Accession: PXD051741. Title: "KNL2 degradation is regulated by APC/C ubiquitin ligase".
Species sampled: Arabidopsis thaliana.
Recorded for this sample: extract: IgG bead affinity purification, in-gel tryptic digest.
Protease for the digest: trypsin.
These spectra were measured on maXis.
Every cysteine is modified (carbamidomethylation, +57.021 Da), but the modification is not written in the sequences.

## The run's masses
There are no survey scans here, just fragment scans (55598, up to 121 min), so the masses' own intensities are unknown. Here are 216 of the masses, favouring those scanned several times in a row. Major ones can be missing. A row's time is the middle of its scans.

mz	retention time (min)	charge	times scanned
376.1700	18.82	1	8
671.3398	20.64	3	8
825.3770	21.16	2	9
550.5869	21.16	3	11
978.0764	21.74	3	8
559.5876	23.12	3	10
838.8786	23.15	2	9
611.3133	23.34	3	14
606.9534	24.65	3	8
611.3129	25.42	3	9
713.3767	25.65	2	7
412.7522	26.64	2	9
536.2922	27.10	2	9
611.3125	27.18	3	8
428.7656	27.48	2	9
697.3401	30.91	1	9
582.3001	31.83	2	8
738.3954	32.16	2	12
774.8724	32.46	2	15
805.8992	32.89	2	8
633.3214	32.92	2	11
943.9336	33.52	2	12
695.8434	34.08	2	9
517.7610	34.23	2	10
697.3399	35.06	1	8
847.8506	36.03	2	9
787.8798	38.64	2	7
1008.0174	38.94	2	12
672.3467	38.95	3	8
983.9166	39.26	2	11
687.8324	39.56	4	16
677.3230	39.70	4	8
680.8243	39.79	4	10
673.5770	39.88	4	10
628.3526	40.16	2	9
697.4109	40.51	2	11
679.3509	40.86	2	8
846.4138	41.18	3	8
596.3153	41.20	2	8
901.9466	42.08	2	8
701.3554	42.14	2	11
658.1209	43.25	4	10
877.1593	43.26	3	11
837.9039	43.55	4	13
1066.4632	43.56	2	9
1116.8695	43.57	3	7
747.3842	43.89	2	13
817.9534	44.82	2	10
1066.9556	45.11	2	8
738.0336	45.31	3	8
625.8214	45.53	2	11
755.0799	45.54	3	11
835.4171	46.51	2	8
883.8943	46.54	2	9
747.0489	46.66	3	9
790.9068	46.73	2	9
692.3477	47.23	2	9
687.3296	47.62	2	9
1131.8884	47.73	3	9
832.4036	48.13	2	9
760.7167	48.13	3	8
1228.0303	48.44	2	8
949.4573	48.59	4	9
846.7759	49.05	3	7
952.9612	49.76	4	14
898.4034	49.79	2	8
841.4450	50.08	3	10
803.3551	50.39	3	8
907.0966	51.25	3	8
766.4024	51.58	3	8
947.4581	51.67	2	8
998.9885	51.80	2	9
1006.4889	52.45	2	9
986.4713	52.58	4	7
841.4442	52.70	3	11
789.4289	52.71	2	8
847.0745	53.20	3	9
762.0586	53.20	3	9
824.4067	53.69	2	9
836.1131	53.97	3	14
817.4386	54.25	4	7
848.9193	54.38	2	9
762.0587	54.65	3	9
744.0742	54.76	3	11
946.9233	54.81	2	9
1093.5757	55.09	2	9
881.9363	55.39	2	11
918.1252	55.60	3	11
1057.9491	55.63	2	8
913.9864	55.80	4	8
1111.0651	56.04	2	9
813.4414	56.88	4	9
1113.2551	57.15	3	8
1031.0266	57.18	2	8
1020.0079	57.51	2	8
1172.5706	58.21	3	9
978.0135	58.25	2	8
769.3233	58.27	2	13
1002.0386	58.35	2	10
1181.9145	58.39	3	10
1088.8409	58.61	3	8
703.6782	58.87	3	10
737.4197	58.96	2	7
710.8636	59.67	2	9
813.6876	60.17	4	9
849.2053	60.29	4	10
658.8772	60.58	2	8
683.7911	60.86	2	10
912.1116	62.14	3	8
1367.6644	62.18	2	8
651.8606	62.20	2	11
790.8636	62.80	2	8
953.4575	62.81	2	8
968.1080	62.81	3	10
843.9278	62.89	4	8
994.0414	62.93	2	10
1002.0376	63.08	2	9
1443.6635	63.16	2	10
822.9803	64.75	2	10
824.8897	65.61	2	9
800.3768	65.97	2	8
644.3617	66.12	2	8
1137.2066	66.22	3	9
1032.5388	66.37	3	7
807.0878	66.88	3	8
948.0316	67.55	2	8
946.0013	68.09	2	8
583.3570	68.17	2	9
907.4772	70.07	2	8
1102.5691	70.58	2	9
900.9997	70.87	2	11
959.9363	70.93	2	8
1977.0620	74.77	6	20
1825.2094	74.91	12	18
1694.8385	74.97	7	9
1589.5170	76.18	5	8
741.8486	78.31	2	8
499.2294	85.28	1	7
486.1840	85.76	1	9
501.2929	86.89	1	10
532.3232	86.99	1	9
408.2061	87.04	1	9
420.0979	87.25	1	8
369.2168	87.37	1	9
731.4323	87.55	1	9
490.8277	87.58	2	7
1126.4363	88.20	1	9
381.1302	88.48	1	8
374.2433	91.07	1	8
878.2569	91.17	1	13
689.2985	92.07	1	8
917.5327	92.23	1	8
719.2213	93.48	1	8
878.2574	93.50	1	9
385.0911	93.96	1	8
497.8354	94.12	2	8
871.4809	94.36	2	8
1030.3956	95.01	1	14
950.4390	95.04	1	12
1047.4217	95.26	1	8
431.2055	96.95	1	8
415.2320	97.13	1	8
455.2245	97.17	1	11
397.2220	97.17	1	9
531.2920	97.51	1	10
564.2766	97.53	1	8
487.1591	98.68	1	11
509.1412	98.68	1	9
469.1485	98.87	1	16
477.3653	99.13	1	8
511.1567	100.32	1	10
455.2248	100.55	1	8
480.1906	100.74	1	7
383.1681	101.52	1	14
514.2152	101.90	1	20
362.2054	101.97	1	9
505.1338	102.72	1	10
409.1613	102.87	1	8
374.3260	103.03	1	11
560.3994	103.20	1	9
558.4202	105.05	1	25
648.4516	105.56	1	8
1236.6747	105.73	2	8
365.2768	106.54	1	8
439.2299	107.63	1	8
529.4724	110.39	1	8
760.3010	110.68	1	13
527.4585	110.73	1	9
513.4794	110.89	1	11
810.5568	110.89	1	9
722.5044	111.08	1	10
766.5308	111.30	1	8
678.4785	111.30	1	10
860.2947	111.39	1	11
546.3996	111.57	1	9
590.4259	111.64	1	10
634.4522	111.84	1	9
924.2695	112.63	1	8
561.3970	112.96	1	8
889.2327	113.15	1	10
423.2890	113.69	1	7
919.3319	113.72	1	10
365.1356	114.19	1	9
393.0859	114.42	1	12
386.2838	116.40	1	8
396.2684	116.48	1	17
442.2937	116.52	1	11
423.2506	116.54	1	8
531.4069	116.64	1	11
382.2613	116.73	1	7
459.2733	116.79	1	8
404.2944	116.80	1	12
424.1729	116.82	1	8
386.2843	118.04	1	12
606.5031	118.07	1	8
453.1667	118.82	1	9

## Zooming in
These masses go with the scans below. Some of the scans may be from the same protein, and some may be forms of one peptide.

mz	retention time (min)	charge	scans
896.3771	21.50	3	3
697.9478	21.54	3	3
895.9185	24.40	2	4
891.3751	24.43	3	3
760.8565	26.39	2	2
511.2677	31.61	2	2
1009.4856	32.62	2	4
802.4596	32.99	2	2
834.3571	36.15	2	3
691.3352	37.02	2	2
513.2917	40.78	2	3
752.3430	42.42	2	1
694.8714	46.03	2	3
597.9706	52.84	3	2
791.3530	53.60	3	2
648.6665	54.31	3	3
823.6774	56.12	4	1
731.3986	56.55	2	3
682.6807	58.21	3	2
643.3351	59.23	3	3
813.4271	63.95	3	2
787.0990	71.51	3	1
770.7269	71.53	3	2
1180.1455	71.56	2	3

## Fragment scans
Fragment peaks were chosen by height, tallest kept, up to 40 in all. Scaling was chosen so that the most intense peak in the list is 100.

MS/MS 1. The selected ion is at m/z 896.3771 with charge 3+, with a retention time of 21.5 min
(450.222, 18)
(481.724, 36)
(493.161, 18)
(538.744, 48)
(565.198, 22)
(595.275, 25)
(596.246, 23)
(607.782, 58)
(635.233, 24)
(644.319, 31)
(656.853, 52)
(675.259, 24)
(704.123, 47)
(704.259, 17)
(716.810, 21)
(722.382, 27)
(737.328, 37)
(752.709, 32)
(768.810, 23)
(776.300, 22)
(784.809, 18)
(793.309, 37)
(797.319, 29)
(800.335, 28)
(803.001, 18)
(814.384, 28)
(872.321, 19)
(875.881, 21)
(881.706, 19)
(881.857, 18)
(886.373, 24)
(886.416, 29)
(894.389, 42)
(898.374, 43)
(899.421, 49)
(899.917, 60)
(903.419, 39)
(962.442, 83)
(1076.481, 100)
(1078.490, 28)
Putative peptide: M[+15.9949]TDAEASANGSGESSTVNPQEGTSSEK
Probability correct: 60%
Source protein: Ubiquitin carboxyl-terminal hydrolase 6 (UBP6, Q949Y0), if the peptide is right
Interpreted peaks: 450.222 y4 | 481.724 y9^2 | 538.744 y10^2 | 635.233 b6 | 704.259 b7-H2O | 737.328 y7 | 793.309 b8 | 962.442 y9 | 1076.481 y10

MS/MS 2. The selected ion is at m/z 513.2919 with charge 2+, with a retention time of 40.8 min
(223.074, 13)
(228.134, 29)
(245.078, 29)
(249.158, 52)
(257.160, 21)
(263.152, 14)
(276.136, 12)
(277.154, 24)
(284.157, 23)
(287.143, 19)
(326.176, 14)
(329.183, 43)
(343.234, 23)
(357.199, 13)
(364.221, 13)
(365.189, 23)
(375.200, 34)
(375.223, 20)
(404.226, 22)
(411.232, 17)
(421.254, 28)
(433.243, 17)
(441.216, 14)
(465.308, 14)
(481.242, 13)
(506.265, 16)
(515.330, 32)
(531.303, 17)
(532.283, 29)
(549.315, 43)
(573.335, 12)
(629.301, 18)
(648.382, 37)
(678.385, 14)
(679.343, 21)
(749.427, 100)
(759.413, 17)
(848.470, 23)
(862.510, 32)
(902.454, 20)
Putative peptide: YLTVQFVR
Probability correct: 99%
Source protein: Ubiquitin carboxyl-terminal hydrolase 6 (UBP6, Q949Y0) (or a close relative)
Interpreted peaks: 228.134 internal-VQ | 249.158 a2 | 257.160 y2-NH3 | 276.136 internal-QF | 277.154 b2 | 329.183 internal-TVQ | 375.200 internal-VQF | 375.223 y6^2 | 404.226 y3-NH3 | 421.254 y3 | 531.303 y4-H2O | 532.283 y4-NH3 | 549.315 y4 | 648.382 y5 | 749.427 y6 | 862.510 y7

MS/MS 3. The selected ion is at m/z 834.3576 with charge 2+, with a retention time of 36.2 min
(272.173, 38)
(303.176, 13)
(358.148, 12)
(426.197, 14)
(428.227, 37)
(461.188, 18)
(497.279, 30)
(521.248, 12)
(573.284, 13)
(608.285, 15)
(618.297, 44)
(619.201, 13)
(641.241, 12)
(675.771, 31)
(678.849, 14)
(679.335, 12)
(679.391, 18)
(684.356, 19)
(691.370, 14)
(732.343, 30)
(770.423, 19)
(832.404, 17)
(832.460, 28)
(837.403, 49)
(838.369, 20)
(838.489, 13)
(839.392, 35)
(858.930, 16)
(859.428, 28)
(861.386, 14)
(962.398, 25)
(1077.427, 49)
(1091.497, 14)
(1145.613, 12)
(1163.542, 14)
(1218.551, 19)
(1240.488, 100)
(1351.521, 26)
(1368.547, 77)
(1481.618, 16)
Putative peptide: WIQYDDDNPSMQR
Probability correct: 99%
Source protein: Ubiquitin carboxyl-terminal hydrolase 6 (UBP6, Q949Y0)
Interpreted peaks: 272.173 a2 | 303.176 y2 | 428.227 b3 | 521.248 y4 | 573.284 b4-H2O | 618.297 y5 | 675.771 y11-H2O^2 | 732.343 y6 | 962.398 y8 | 1077.427 y9 | 1240.488 y10 | 1351.521 y11-NH3 | 1368.547 y11 | 1481.618 y12

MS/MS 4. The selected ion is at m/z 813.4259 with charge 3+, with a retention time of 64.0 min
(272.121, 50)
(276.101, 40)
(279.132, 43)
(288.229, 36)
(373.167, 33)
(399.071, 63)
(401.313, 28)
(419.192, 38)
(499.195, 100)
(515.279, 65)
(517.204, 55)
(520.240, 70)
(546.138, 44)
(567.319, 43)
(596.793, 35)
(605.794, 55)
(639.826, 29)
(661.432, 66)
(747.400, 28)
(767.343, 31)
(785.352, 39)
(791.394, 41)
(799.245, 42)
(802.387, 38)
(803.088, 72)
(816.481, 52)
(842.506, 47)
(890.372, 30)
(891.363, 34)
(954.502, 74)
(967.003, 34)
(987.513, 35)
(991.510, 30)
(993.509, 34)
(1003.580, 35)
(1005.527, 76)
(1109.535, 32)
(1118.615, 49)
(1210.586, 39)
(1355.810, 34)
Putative peptide: KVDYPLVLDIFDLCSEDLRK
Probability correct: 60%
Source protein: Ubiquitin carboxyl-terminal hydrolase 6 (UBP6, Q949Y0), if the peptide is right
Interpreted peaks: 747.400 y6 | 967.003 y16^2

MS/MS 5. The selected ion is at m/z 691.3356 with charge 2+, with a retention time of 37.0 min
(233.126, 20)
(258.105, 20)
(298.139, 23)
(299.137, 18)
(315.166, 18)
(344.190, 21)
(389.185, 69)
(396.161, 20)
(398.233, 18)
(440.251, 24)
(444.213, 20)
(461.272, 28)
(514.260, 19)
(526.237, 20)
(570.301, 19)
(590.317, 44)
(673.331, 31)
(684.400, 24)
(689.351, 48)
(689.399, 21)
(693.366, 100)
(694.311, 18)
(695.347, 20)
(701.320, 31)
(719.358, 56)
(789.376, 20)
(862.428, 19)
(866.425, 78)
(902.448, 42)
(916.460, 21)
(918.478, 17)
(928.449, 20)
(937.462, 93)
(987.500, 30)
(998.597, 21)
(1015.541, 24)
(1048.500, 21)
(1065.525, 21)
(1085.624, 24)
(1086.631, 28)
Putative peptide: SDLQAFEESNIK isolated at M+1
Probability correct: 99%
Source protein: Probable E3 ubiquitin-protein ligase ARI13 (ARI13, Q9FFN9)
Interpreted peaks: 298.139 b3-H2O | 315.166 internal-SNI | 444.213 b4 | 461.272 y4 | 590.317 y5 | 719.358 y6 | 866.425 y7 | 937.462 y8 | 1048.500 y9-NH3 | 1065.525 y9

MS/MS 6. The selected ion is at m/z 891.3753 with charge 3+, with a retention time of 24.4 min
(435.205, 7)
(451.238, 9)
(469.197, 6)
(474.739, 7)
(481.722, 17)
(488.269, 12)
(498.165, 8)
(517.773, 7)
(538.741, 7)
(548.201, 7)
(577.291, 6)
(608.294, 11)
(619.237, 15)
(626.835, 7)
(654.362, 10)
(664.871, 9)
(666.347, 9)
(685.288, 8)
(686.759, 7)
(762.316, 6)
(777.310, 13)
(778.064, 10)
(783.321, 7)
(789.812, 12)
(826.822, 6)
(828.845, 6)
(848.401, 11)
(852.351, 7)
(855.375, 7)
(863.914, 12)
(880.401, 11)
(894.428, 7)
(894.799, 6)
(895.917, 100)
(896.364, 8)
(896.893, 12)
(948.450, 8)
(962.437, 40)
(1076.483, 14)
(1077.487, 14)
Putative peptide: MTDAEASAN[+0.9840]GSGESSTVNPQEGTSSEK
Probability correct: 55%
Source protein: Ubiquitin carboxyl-terminal hydrolase 6 (UBP6, Q949Y0), if the peptide is right
Interpreted peaks: 481.722 y9^2 | 538.741 y10^2 | 548.201 b5 | 608.294 y6 | 619.237 b6 | 777.310 b8 | 962.437 y9 | 1076.483 y10 | 1077.487 y10 13C

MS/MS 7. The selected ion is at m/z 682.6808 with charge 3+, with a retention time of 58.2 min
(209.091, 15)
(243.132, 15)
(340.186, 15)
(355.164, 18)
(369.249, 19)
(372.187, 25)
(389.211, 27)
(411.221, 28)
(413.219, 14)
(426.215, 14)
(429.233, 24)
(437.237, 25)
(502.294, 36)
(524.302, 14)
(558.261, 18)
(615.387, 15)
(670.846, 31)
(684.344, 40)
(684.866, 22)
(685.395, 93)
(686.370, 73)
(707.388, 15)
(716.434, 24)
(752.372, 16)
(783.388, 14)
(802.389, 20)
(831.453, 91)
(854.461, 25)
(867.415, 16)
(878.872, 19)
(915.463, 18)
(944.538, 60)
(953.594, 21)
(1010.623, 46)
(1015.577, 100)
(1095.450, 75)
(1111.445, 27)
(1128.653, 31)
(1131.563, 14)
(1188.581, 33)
Putative peptide: VTIETSNIGNYFYHFIK
Probability correct: 90%
Source protein: Probable E3 ubiquitin-protein ligase ARI13 (ARI13, Q9FFN9)
Interpreted peaks: 707.388 y5 | 802.389 y13^2 | 854.461 y6 | 915.463 b9 | 1131.563 y8 | 1188.581 y9

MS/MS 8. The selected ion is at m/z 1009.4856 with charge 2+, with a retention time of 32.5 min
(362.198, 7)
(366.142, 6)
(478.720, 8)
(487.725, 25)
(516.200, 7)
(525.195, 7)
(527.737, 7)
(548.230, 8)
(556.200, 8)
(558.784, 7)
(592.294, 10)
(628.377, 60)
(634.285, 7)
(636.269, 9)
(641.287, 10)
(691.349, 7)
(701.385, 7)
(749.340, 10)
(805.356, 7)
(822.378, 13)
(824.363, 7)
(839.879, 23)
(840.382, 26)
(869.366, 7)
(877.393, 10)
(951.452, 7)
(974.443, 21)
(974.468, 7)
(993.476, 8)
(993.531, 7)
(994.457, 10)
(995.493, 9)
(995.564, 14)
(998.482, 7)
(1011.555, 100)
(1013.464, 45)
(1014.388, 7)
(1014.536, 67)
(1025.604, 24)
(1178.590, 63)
Putative peptide: DQSQGGPGLPSTTTVTESQK
Probability correct: 90%
Source protein: Cleavage stimulating factor 64 (CSTF64, Q9M9G6)
Interpreted peaks: 362.198 y3 | 516.200 b5 | 556.200 b6-NH3 | 592.294 y5 | 691.349 y6 | 822.378 b9-H2O | 840.382 b9 | 1178.590 y11

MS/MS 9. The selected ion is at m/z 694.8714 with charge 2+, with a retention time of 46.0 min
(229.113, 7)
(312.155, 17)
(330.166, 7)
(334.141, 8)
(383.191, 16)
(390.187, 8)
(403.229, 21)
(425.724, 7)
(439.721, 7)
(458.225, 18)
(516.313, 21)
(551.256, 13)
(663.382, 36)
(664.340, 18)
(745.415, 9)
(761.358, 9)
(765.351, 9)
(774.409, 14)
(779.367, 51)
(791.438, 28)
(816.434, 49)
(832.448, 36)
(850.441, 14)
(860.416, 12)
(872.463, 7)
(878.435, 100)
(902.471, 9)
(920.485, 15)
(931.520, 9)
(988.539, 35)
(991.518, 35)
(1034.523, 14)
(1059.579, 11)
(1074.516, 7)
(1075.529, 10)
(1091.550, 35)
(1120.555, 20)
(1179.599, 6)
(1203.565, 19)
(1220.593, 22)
Putative peptide: [+42.0106]-SVTAGVSESAIAVR
Probability correct: 90%
Source protein: hypothetical protein (At4g08580, A0A384KUA2)
Interpreted peaks: 312.155 b3-H2O | 330.166 b3 | 383.191 b4-H2O | 458.225 b5 | 745.415 y7 | 832.448 y8 | 931.520 y9 | 988.539 y10 | 1059.579 y11

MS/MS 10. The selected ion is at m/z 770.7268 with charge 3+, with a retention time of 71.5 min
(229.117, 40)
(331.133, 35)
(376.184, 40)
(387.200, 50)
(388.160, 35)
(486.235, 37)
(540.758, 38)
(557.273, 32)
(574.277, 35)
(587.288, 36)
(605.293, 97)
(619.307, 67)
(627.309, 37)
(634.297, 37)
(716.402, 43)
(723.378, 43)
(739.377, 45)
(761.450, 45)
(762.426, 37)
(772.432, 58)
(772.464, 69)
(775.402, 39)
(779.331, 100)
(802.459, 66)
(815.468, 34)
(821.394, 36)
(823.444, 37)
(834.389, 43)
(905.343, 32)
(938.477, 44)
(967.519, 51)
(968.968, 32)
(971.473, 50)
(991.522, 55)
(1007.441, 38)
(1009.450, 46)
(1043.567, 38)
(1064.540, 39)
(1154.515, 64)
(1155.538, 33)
Putative peptide: KVDYPLVLDIFDLCSEDLR
Probability correct: 90%
Source protein: Ubiquitin carboxyl-terminal hydrolase 6 (UBP6, Q949Y0)
Interpreted peaks: 376.184 internal-DIF | 619.307 y5 | 634.297 y10^2 | 716.402 b6 | 779.331 y6 | 815.468 b7 | 1007.441 y8 | 1043.567 b9 | 1154.515 y9

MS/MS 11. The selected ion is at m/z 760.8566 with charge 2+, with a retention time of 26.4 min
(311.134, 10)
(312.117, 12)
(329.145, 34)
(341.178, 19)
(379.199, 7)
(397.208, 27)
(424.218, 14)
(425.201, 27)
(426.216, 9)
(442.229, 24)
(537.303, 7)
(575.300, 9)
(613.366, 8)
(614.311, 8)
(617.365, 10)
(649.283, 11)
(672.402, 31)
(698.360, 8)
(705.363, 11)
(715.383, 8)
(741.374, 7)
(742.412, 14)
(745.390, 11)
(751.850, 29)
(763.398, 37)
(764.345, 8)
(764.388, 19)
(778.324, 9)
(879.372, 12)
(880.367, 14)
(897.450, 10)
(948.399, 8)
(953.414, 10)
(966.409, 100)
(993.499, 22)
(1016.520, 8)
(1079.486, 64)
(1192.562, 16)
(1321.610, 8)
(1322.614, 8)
Putative peptide: QAEIISTEEEESR
Probability correct: 99%
Source protein: hypothetical protein (At4g08580, A0A384KUA2)
Interpreted peaks: 311.134 b3-H2O | 312.117 b3-NH3 | 329.145 b3 | 424.218 b4-H2O | 425.201 b4-NH3 | 442.229 b4 | 537.303 b5-H2O | 649.283 y5 | 751.850 prec-H2O^2 | 778.324 y6 | 879.372 y7 | 948.399 y8-H2O | 966.409 y8 | 1079.486 y9 | 1192.562 y10 | 1321.610 y11 | 1322.614 y11 13C

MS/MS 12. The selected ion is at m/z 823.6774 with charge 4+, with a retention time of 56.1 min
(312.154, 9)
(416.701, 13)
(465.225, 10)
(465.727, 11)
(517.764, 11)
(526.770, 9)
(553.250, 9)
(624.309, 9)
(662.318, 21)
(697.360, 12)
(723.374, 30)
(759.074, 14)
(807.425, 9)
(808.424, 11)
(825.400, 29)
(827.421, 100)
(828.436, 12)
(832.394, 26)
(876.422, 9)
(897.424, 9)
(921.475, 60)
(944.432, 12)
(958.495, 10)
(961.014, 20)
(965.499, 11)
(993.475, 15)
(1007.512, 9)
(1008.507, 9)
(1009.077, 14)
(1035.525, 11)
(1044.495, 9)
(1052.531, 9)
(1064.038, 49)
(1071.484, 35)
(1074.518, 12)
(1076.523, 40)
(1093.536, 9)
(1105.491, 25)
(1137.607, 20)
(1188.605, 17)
Putative peptide: AAHSSAVVLESIGDIPEAEVKPPDNVLFVCK
Probability correct: 90%
Source protein: Peptidyl-prolyl cis-trans isomerase CYP59 (CYP59, Q6Q151)
Interpreted peaks: 517.764 b11-H2O^2 | 526.770 b11^2 | 624.309 b7 | 723.374 b8 | 808.424 y14^2 | 921.475 y16^2 | 965.499 b10 | 1035.525 y18^2 | 1052.531 b11 | 1064.038 y19^2 | 1074.518 y9-NH3 | 1188.605 y10

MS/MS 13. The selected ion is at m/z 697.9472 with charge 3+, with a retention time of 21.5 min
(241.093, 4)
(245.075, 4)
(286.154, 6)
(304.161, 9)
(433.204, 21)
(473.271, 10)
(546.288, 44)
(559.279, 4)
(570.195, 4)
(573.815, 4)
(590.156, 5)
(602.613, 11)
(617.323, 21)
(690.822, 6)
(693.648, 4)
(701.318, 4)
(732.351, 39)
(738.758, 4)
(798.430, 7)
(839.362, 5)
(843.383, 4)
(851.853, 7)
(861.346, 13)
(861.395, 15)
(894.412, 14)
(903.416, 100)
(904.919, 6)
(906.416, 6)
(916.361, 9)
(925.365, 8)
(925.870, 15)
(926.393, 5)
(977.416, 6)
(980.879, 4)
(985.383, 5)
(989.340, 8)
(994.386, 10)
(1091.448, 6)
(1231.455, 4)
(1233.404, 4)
Putative peptide: NQENRDEDDDEDALEER
Probability correct: 99%
Source protein: hypothetical protein (At4g08580, A0A384KUA2)
Interpreted peaks: 245.075 internal-DE | 286.154 y2-H2O | 304.161 y2 | 433.204 y3 | 546.288 y4 | 617.323 y5 | 732.351 y6 | 843.383 y7-H2O | 861.395 y7 | 916.361 y15-H2O^2 | 925.365 y15^2 | 925.870 y15^2 13C | 980.879 y16-NH3^2 | 1091.448 y9 | 1231.455 b10

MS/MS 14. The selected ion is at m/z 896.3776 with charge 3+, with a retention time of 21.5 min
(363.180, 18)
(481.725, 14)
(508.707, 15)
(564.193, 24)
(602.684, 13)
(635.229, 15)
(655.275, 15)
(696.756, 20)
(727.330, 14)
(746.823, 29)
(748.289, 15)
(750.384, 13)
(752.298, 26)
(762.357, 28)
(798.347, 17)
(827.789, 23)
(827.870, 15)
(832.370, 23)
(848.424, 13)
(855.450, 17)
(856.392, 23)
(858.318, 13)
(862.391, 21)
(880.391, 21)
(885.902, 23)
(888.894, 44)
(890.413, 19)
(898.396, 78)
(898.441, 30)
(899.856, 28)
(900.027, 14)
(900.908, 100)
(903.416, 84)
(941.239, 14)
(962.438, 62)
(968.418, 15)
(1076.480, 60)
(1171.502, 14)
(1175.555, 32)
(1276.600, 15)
Putative peptide: M[+15.9949]TDAEASANGSGESSTVNPQEGTSSEK
Probability correct: 90%
Source protein: Ubiquitin carboxyl-terminal hydrolase 6 (UBP6, Q949Y0)
Interpreted peaks: 363.180 y3 | 481.725 y9^2 | 564.193 b5 | 635.229 b6 | 862.391 y17^2 | 962.438 y9 | 1076.480 y10 | 1175.555 y11 | 1276.600 y12

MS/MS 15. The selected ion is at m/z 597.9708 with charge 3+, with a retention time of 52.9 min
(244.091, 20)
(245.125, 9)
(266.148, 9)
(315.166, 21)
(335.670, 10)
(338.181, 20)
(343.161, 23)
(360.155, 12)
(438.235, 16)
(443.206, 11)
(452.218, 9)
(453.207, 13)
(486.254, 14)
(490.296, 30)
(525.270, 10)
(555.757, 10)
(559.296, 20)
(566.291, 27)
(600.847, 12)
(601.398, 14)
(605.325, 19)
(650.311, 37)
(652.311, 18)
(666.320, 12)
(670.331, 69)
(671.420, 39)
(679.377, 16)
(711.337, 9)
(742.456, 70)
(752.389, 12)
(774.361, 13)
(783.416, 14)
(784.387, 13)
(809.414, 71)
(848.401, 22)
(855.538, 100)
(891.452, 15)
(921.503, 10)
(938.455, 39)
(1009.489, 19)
Putative peptide: HTVFGQIAEGFDTLTR
Probability correct: 99%
Source protein: Peptidyl-prolyl cis-trans isomerase CYP59 (CYP59, Q6Q151)
Interpreted peaks: 335.670 b6^2 | 338.181 b3 | 490.296 y4 | 605.325 y5 | 652.311 b6-H2O | 670.331 b6 | 752.389 y6 | 783.416 b7 | 809.414 y7 | 938.455 y8 | 1009.489 y9

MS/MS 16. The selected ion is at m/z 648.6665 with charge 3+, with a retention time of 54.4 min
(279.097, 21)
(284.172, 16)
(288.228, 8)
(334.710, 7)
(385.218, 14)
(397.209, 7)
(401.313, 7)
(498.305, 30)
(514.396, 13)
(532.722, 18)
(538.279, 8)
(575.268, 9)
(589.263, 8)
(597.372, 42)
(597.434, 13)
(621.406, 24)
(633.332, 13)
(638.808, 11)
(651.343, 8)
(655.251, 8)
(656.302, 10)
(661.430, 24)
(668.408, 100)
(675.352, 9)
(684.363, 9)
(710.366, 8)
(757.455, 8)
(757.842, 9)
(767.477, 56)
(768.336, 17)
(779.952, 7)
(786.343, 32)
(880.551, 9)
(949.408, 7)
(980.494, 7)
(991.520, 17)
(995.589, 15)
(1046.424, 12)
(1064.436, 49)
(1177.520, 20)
Putative peptide: ETHM[+15.9949]TGIYDLVAVLTHK
Probability correct: 99%
Source protein: Ubiquitin carboxyl-terminal hydrolase 6 (UBP6, Q949Y0)
Interpreted peaks: 279.097 internal-YD | 284.172 y2 | 334.710 y6^2 | 385.218 y3 | 498.305 y4 | 532.722 b9^2 | 589.263 b10^2 | 597.372 y5 | 655.251 b6-H2O | 668.408 y6 | 767.477 y7 | 768.336 b7-H2O | 786.343 b7 | 949.408 b8 | 995.589 y9 | 1046.424 b9-H2O | 1064.436 b9 | 1177.520 b10

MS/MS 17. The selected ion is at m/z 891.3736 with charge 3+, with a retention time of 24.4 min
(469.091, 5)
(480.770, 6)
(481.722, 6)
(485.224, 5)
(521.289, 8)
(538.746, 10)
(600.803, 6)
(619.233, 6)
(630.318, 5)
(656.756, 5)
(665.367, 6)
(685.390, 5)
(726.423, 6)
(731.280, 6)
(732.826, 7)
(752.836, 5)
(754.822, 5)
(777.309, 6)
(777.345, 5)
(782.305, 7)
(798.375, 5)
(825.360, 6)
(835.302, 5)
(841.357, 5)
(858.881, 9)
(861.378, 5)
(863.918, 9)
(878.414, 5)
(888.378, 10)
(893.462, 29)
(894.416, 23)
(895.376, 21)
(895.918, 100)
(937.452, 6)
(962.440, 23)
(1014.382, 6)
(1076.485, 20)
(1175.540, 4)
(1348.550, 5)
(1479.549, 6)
Compared with scan 14, the neutral mass is about 15.01 Da lighter. The peaks in common include scan 14's y9, y9^2, y10 and y11.
Putative peptide: MTDAEASAN[+0.9840]GSGESSTVNPQEGTSSEK
Probability correct: 60%
Source protein: Ubiquitin carboxyl-terminal hydrolase 6 (UBP6, Q949Y0), if the peptide is right
Interpreted peaks: 481.722 y9^2 | 538.746 y10^2 | 619.233 b6 | 777.309 b8 | 962.440 y9 | 1076.485 y10 | 1175.540 y11 | 1479.549 b16-H2O

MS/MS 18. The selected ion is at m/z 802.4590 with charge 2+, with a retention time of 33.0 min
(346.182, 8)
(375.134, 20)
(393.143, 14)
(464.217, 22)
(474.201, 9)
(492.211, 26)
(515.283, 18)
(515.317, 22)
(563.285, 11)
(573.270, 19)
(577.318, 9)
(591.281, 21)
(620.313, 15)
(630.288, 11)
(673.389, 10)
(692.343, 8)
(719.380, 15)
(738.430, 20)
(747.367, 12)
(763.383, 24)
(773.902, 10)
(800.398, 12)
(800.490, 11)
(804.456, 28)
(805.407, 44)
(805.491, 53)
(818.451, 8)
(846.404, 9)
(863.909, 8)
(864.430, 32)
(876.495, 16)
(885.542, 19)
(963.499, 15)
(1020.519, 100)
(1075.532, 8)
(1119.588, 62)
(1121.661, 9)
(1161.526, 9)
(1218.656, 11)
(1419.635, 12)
Putative peptide: GAPVSAHVVIGTPGTLK
Probability correct: 90%
Source protein: DEAD-box ATP-dependent RNA helicase 38 (RH38, Q93ZG7)
Interpreted peaks: 515.317 y5 | 620.313 b7 | 673.389 y7 | 719.380 b8 | 738.430 y15^2 | 818.451 b9 | 885.542 y9 | 1121.661 y11

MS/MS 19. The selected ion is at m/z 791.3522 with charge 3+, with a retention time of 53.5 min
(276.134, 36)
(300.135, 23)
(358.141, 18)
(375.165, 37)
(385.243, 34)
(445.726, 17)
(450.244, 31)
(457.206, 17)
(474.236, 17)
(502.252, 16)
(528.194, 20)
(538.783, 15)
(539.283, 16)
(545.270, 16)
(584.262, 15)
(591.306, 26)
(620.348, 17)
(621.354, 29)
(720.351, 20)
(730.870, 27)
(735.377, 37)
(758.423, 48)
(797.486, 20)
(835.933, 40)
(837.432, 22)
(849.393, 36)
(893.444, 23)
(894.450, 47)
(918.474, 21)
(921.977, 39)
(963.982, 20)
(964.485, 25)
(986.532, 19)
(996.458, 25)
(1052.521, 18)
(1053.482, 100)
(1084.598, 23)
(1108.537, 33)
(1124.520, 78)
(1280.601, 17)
Putative peptide: GAFFQADPDDEAGSAGTDGIFQR
Probability correct: 90%
Source protein: hypothetical protein (At4g08580, A0A384KUA2)
Interpreted peaks: 276.134 b3 | 450.244 y3 | 474.236 y9-NH3^2 | 620.348 y5 | 735.377 y6 | 893.444 y8 | 964.485 y9 | 1108.537 y11

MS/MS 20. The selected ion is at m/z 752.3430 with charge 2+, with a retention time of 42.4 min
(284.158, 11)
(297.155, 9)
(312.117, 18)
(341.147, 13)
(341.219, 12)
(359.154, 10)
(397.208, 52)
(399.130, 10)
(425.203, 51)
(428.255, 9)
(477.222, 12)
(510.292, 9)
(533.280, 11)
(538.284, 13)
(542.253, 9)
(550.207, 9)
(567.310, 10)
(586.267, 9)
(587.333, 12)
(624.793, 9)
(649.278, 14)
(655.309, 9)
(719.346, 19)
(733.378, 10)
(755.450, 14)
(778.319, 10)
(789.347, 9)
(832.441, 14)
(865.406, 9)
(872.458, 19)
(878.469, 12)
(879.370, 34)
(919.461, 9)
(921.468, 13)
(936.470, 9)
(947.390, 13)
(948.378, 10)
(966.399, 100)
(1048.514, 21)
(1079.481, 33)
Compared with scan 11, the neutral mass is about 17.03 Da lighter. Recurring here: that scan's y5, y6, y7, y8 and y9. Moved by the same mass: that scan's b3 to 312.117, b4 to 425.203.
Putative peptide: [-17.0265]-QAEIISTEEEESR
Probability correct: 99%
Source protein: hypothetical protein (At4g08580, A0A384KUA2)
Interpreted peaks: 312.117 b3 | 397.208 a4 | 425.203 b4 | 510.292 a5 | 538.284 b5 | 649.278 y5 | 778.319 y6 | 879.370 y7 | 948.378 y8-H2O | 966.399 y8 | 1079.481 y9

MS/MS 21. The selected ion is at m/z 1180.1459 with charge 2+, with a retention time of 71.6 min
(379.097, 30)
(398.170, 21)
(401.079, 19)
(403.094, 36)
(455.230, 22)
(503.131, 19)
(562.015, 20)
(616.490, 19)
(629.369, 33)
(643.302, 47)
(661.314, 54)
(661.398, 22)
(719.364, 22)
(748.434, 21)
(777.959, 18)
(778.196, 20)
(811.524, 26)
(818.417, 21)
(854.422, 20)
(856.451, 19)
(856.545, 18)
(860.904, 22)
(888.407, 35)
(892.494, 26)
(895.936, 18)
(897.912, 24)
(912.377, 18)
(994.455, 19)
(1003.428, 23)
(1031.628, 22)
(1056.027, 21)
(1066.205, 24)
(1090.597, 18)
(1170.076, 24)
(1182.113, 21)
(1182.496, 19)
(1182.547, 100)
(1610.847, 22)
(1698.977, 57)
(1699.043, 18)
Putative peptide: STSASGGLPSELQLGLLSPLYLR
Probability correct: 60%
Source protein: Uncharacterized aarF domain-containing protein kinase At5g05200, chloroplastic (At5g05200, Q9ASX5), if the peptide is right
Interpreted peaks: 643.302 b8-H2O | 661.314 b8 | 661.398 y5 | 748.434 y6 | 1031.628 y9 | 1698.977 y15

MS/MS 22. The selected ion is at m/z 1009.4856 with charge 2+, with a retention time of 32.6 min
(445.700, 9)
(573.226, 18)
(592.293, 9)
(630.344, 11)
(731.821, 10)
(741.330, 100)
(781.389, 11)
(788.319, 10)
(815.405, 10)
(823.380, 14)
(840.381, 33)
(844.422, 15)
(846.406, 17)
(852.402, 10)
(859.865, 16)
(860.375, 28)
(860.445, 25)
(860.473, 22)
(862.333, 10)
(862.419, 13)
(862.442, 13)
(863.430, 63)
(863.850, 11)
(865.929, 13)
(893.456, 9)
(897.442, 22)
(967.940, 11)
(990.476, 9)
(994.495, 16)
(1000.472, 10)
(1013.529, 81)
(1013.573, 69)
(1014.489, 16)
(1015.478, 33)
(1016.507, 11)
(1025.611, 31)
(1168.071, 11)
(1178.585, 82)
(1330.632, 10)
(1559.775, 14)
The same precursor as scan 8 and at about the same time. Recurring here: that scan's b9, y5 and y11.
Putative peptide: DQSQGGPGLPSTTTVTESQK
Probability correct: 90%
Source protein: Cleavage stimulating factor 64 (CSTF64, Q9M9G6)
Interpreted peaks: 573.226 b6 | 592.293 y5 | 840.381 b9 | 844.422 y17^2 | 893.456 y8 | 994.495 y9 | 1000.472 prec-H2O^2 | 1178.585 y11 | 1559.775 y16

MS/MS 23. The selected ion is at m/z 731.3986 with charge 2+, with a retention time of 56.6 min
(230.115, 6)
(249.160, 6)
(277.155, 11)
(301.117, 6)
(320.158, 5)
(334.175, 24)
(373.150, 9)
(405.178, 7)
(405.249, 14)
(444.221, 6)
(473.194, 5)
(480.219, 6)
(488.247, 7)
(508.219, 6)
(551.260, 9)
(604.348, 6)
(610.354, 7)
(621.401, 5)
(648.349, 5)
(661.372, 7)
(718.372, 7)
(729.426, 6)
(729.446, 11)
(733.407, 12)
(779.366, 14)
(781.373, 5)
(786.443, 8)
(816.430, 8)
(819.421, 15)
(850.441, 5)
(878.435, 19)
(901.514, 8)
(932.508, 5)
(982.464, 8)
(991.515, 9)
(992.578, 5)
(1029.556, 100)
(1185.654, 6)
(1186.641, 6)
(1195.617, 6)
Putative peptide: LYGVPLTDLDSIR
Probability correct: 99%
Source protein: Uncharacterized aarF domain-containing protein kinase At5g05200, chloroplastic (At5g05200, Q9ASX5)
Interpreted peaks: 249.160 a2 | 277.155 b2 | 320.158 internal-YGV | 334.175 b3 | 718.372 y6 | 819.421 y7 | 932.508 y8 | 1029.556 y9 | 1185.654 y11

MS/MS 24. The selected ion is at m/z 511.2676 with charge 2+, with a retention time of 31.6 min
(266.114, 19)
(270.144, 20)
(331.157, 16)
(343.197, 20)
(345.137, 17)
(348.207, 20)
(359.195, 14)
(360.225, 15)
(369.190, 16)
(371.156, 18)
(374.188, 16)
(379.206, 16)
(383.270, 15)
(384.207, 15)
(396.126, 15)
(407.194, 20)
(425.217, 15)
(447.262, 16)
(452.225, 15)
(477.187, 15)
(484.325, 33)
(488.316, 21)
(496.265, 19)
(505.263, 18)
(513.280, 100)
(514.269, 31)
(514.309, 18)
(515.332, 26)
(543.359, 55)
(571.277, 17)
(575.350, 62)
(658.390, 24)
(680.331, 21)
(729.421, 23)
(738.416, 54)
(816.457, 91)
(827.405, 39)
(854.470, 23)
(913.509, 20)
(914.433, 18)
Putative peptide: EGPYSVLTR
Probability correct: 90%
Source protein: Probable E3 ubiquitin-protein ligase ARI13 (ARI13, Q9FFN9)
Interpreted peaks: 266.114 b3-H2O | 488.316 y4 | 575.350 y5 | 738.416 y6

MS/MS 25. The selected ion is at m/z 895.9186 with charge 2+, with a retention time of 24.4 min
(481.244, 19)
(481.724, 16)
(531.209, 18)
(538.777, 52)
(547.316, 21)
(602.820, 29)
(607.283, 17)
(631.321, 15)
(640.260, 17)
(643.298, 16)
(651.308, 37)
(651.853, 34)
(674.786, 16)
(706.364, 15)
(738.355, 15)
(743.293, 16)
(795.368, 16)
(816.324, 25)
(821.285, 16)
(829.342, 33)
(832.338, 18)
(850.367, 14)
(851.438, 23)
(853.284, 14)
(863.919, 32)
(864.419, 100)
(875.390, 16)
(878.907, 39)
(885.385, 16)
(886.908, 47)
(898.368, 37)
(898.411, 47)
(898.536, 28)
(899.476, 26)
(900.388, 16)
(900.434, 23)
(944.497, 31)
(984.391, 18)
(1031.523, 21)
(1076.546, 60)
Putative peptide: SNDVDQTSHM[+15.9949]LTVATR
Probability correct: 90%
Source protein: Ubiquitin carboxyl-terminal hydrolase 6 (UBP6, Q949Y0)
Interpreted peaks: 531.209 b5 | 547.316 y5 | 743.293 b7-NH3 | 795.368 y14^2 | 829.342 b8-H2O | 863.919 prec-CH4SO^2 | 886.908 prec-H2O^2 | 944.497 y8 | 984.391 b9 | 1031.523 y9

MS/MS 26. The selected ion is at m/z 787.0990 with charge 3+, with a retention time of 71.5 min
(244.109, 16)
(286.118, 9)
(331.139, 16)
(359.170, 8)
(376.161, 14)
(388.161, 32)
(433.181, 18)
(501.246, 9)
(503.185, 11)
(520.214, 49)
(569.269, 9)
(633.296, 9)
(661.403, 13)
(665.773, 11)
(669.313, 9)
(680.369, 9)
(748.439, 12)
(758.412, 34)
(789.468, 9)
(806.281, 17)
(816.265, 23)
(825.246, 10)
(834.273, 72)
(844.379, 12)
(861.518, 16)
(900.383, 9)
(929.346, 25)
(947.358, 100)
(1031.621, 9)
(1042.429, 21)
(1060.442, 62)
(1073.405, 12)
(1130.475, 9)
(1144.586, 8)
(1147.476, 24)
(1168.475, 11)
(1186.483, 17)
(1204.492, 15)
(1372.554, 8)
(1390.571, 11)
Putative peptide: STSASGGLPSELQLGLLSPLYLR
Probability correct: 60%
Source protein: Uncharacterized aarF domain-containing protein kinase At5g05200, chloroplastic (At5g05200, Q9ASX5), if the peptide is right
Interpreted peaks: 661.403 y5 | 748.439 y6 | 861.518 y7 | 1031.621 y9

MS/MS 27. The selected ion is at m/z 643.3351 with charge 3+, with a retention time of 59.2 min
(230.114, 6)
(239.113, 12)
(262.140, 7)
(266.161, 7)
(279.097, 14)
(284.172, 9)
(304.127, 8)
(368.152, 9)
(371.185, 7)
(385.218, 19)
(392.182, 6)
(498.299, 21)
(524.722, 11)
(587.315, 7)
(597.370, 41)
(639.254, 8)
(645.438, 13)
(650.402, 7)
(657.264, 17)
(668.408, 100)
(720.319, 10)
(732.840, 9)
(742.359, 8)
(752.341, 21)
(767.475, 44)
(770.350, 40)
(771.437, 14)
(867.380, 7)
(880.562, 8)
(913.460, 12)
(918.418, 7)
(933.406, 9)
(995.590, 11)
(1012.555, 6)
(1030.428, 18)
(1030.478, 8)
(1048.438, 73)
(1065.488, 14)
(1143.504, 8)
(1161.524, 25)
Relative to scan 16, the neutral mass is about 15.99 Da lighter. Recurring here: scan 16's y2, y3, y4, y5, y6, y7 and y9. Shifted by that mass, divided by the ion's charge: that scan's b7 to 770.350, b8 to 933.406, b9 to 1048.438, b9^2 to 524.722, b10 to 1161.524.
Putative peptide: ETHMTGIYDLVAVLTHK
Probability correct: 99%
Source protein: Ubiquitin carboxyl-terminal hydrolase 6 (UBP6, Q949Y0)
Interpreted peaks: 239.113 internal-TH | 266.161 y2-H2O | 279.097 internal-YD | 284.172 y2 | 368.152 b3 | 385.218 y3 | 392.182 internal-IYD | 498.299 y4 | 524.722 b9^2 | 597.370 y5 | 639.254 b6-H2O | 650.402 y6-H2O | 657.264 b6 | 668.408 y6 | 752.341 b7-H2O | 767.475 y7 | 770.350 b7 | 880.562 y8 | 933.406 b8 | 995.590 y9 | 1030.428 b9-H2O | 1048.438 b9 | 1143.504 b10-H2O | 1161.524 b10

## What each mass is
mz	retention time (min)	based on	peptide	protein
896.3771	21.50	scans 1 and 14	M[+15.9949]TDAEASANGSGESSTVNPQEGTSSEK	UBP6
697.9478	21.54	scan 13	NQENRDEDDDEDALEER	hypothetical protein (A0A384KUA2)
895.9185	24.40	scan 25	SNDVDQTSHM[+15.9949]LTVATR	UBP6
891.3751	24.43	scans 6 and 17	MTDAEASAN[+0.9840]GSGESSTVNPQEGTSSEK (uncertain)	UBP6, if the peptide is right
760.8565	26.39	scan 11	QAEIISTEEEESR	hypothetical protein (A0A384KUA2)
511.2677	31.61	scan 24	EGPYSVLTR	ARI13
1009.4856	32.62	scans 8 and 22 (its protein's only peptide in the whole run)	DQSQGGPGLPSTTTVTESQK	CSTF64 (rests on one peptide)
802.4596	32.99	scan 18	GAPVSAHVVIGTPGTLK	RH38
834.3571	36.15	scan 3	WIQYDDDNPSMQR	UBP6
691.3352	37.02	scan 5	SDLQAFEESNIK isolated at M+1	ARI13
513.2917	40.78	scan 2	YLTVQFVR	UBP6 (or a close relative)
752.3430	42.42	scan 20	[-17.0265]-QAEIISTEEEESR	hypothetical protein (A0A384KUA2)
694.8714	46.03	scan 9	[+42.0106]-SVTAGVSESAIAVR	hypothetical protein (A0A384KUA2)
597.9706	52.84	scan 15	HTVFGQIAEGFDTLTR	CYP59
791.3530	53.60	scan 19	GAFFQADPDDEAGSAGTDGIFQR	hypothetical protein (A0A384KUA2)
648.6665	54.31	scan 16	ETHM[+15.9949]TGIYDLVAVLTHK	UBP6
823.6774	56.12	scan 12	AAHSSAVVLESIGDIPEAEVKPPDNVLFVCK	CYP59
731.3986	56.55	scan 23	LYGVPLTDLDSIR	At5g05200
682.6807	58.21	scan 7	VTIETSNIGNYFYHFIK	ARI13
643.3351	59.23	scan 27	ETHMTGIYDLVAVLTHK	UBP6
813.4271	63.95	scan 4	KVDYPLVLDIFDLCSEDLRK (uncertain)	UBP6, if the peptide is right
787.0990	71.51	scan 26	STSASGGLPSELQLGLLSPLYLR (uncertain)	At5g05200, if the peptide is right
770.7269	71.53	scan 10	KVDYPLVLDIFDLCSEDLR	UBP6
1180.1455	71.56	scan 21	STSASGGLPSELQLGLLSPLYLR (uncertain)	At5g05200, if the peptide is right

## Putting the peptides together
- Scans 2, 3, 10, 14, 16, 25 and 27: 6 peptides of Ubiquitin carboxyl-terminal hydrolase 6 (UBP6, Q949Y0). These scans cover residues 141-156, 303-310, 326-344, 379-422 and 442-454 of its 482 residues. 1 of the peptides could also come from a close relative. Scans 1, 4, 6 and 17 may belong here too.
- Scans 5, 7 and 24: 3 peptides of Probable E3 ubiquitin-protein ligase ARI13 (ARI13, Q9FFN9). These scans cover residues 6-14, 364-375 and 463-479 of its 536 residues.
- Scans 9, 11, 13, 19 and 20: 4 peptides of hypothetical protein (At4g08580, A0A384KUA2). These scans cover residues 2-15, 99-128 and 330-352 of its 435 residues.
- Scans 12 and 15: 2 peptides of Peptidyl-prolyl cis-trans isomerase CYP59 (CYP59, Q6Q151). These scans cover residues 123-138 and 219-249 of its 506 residues.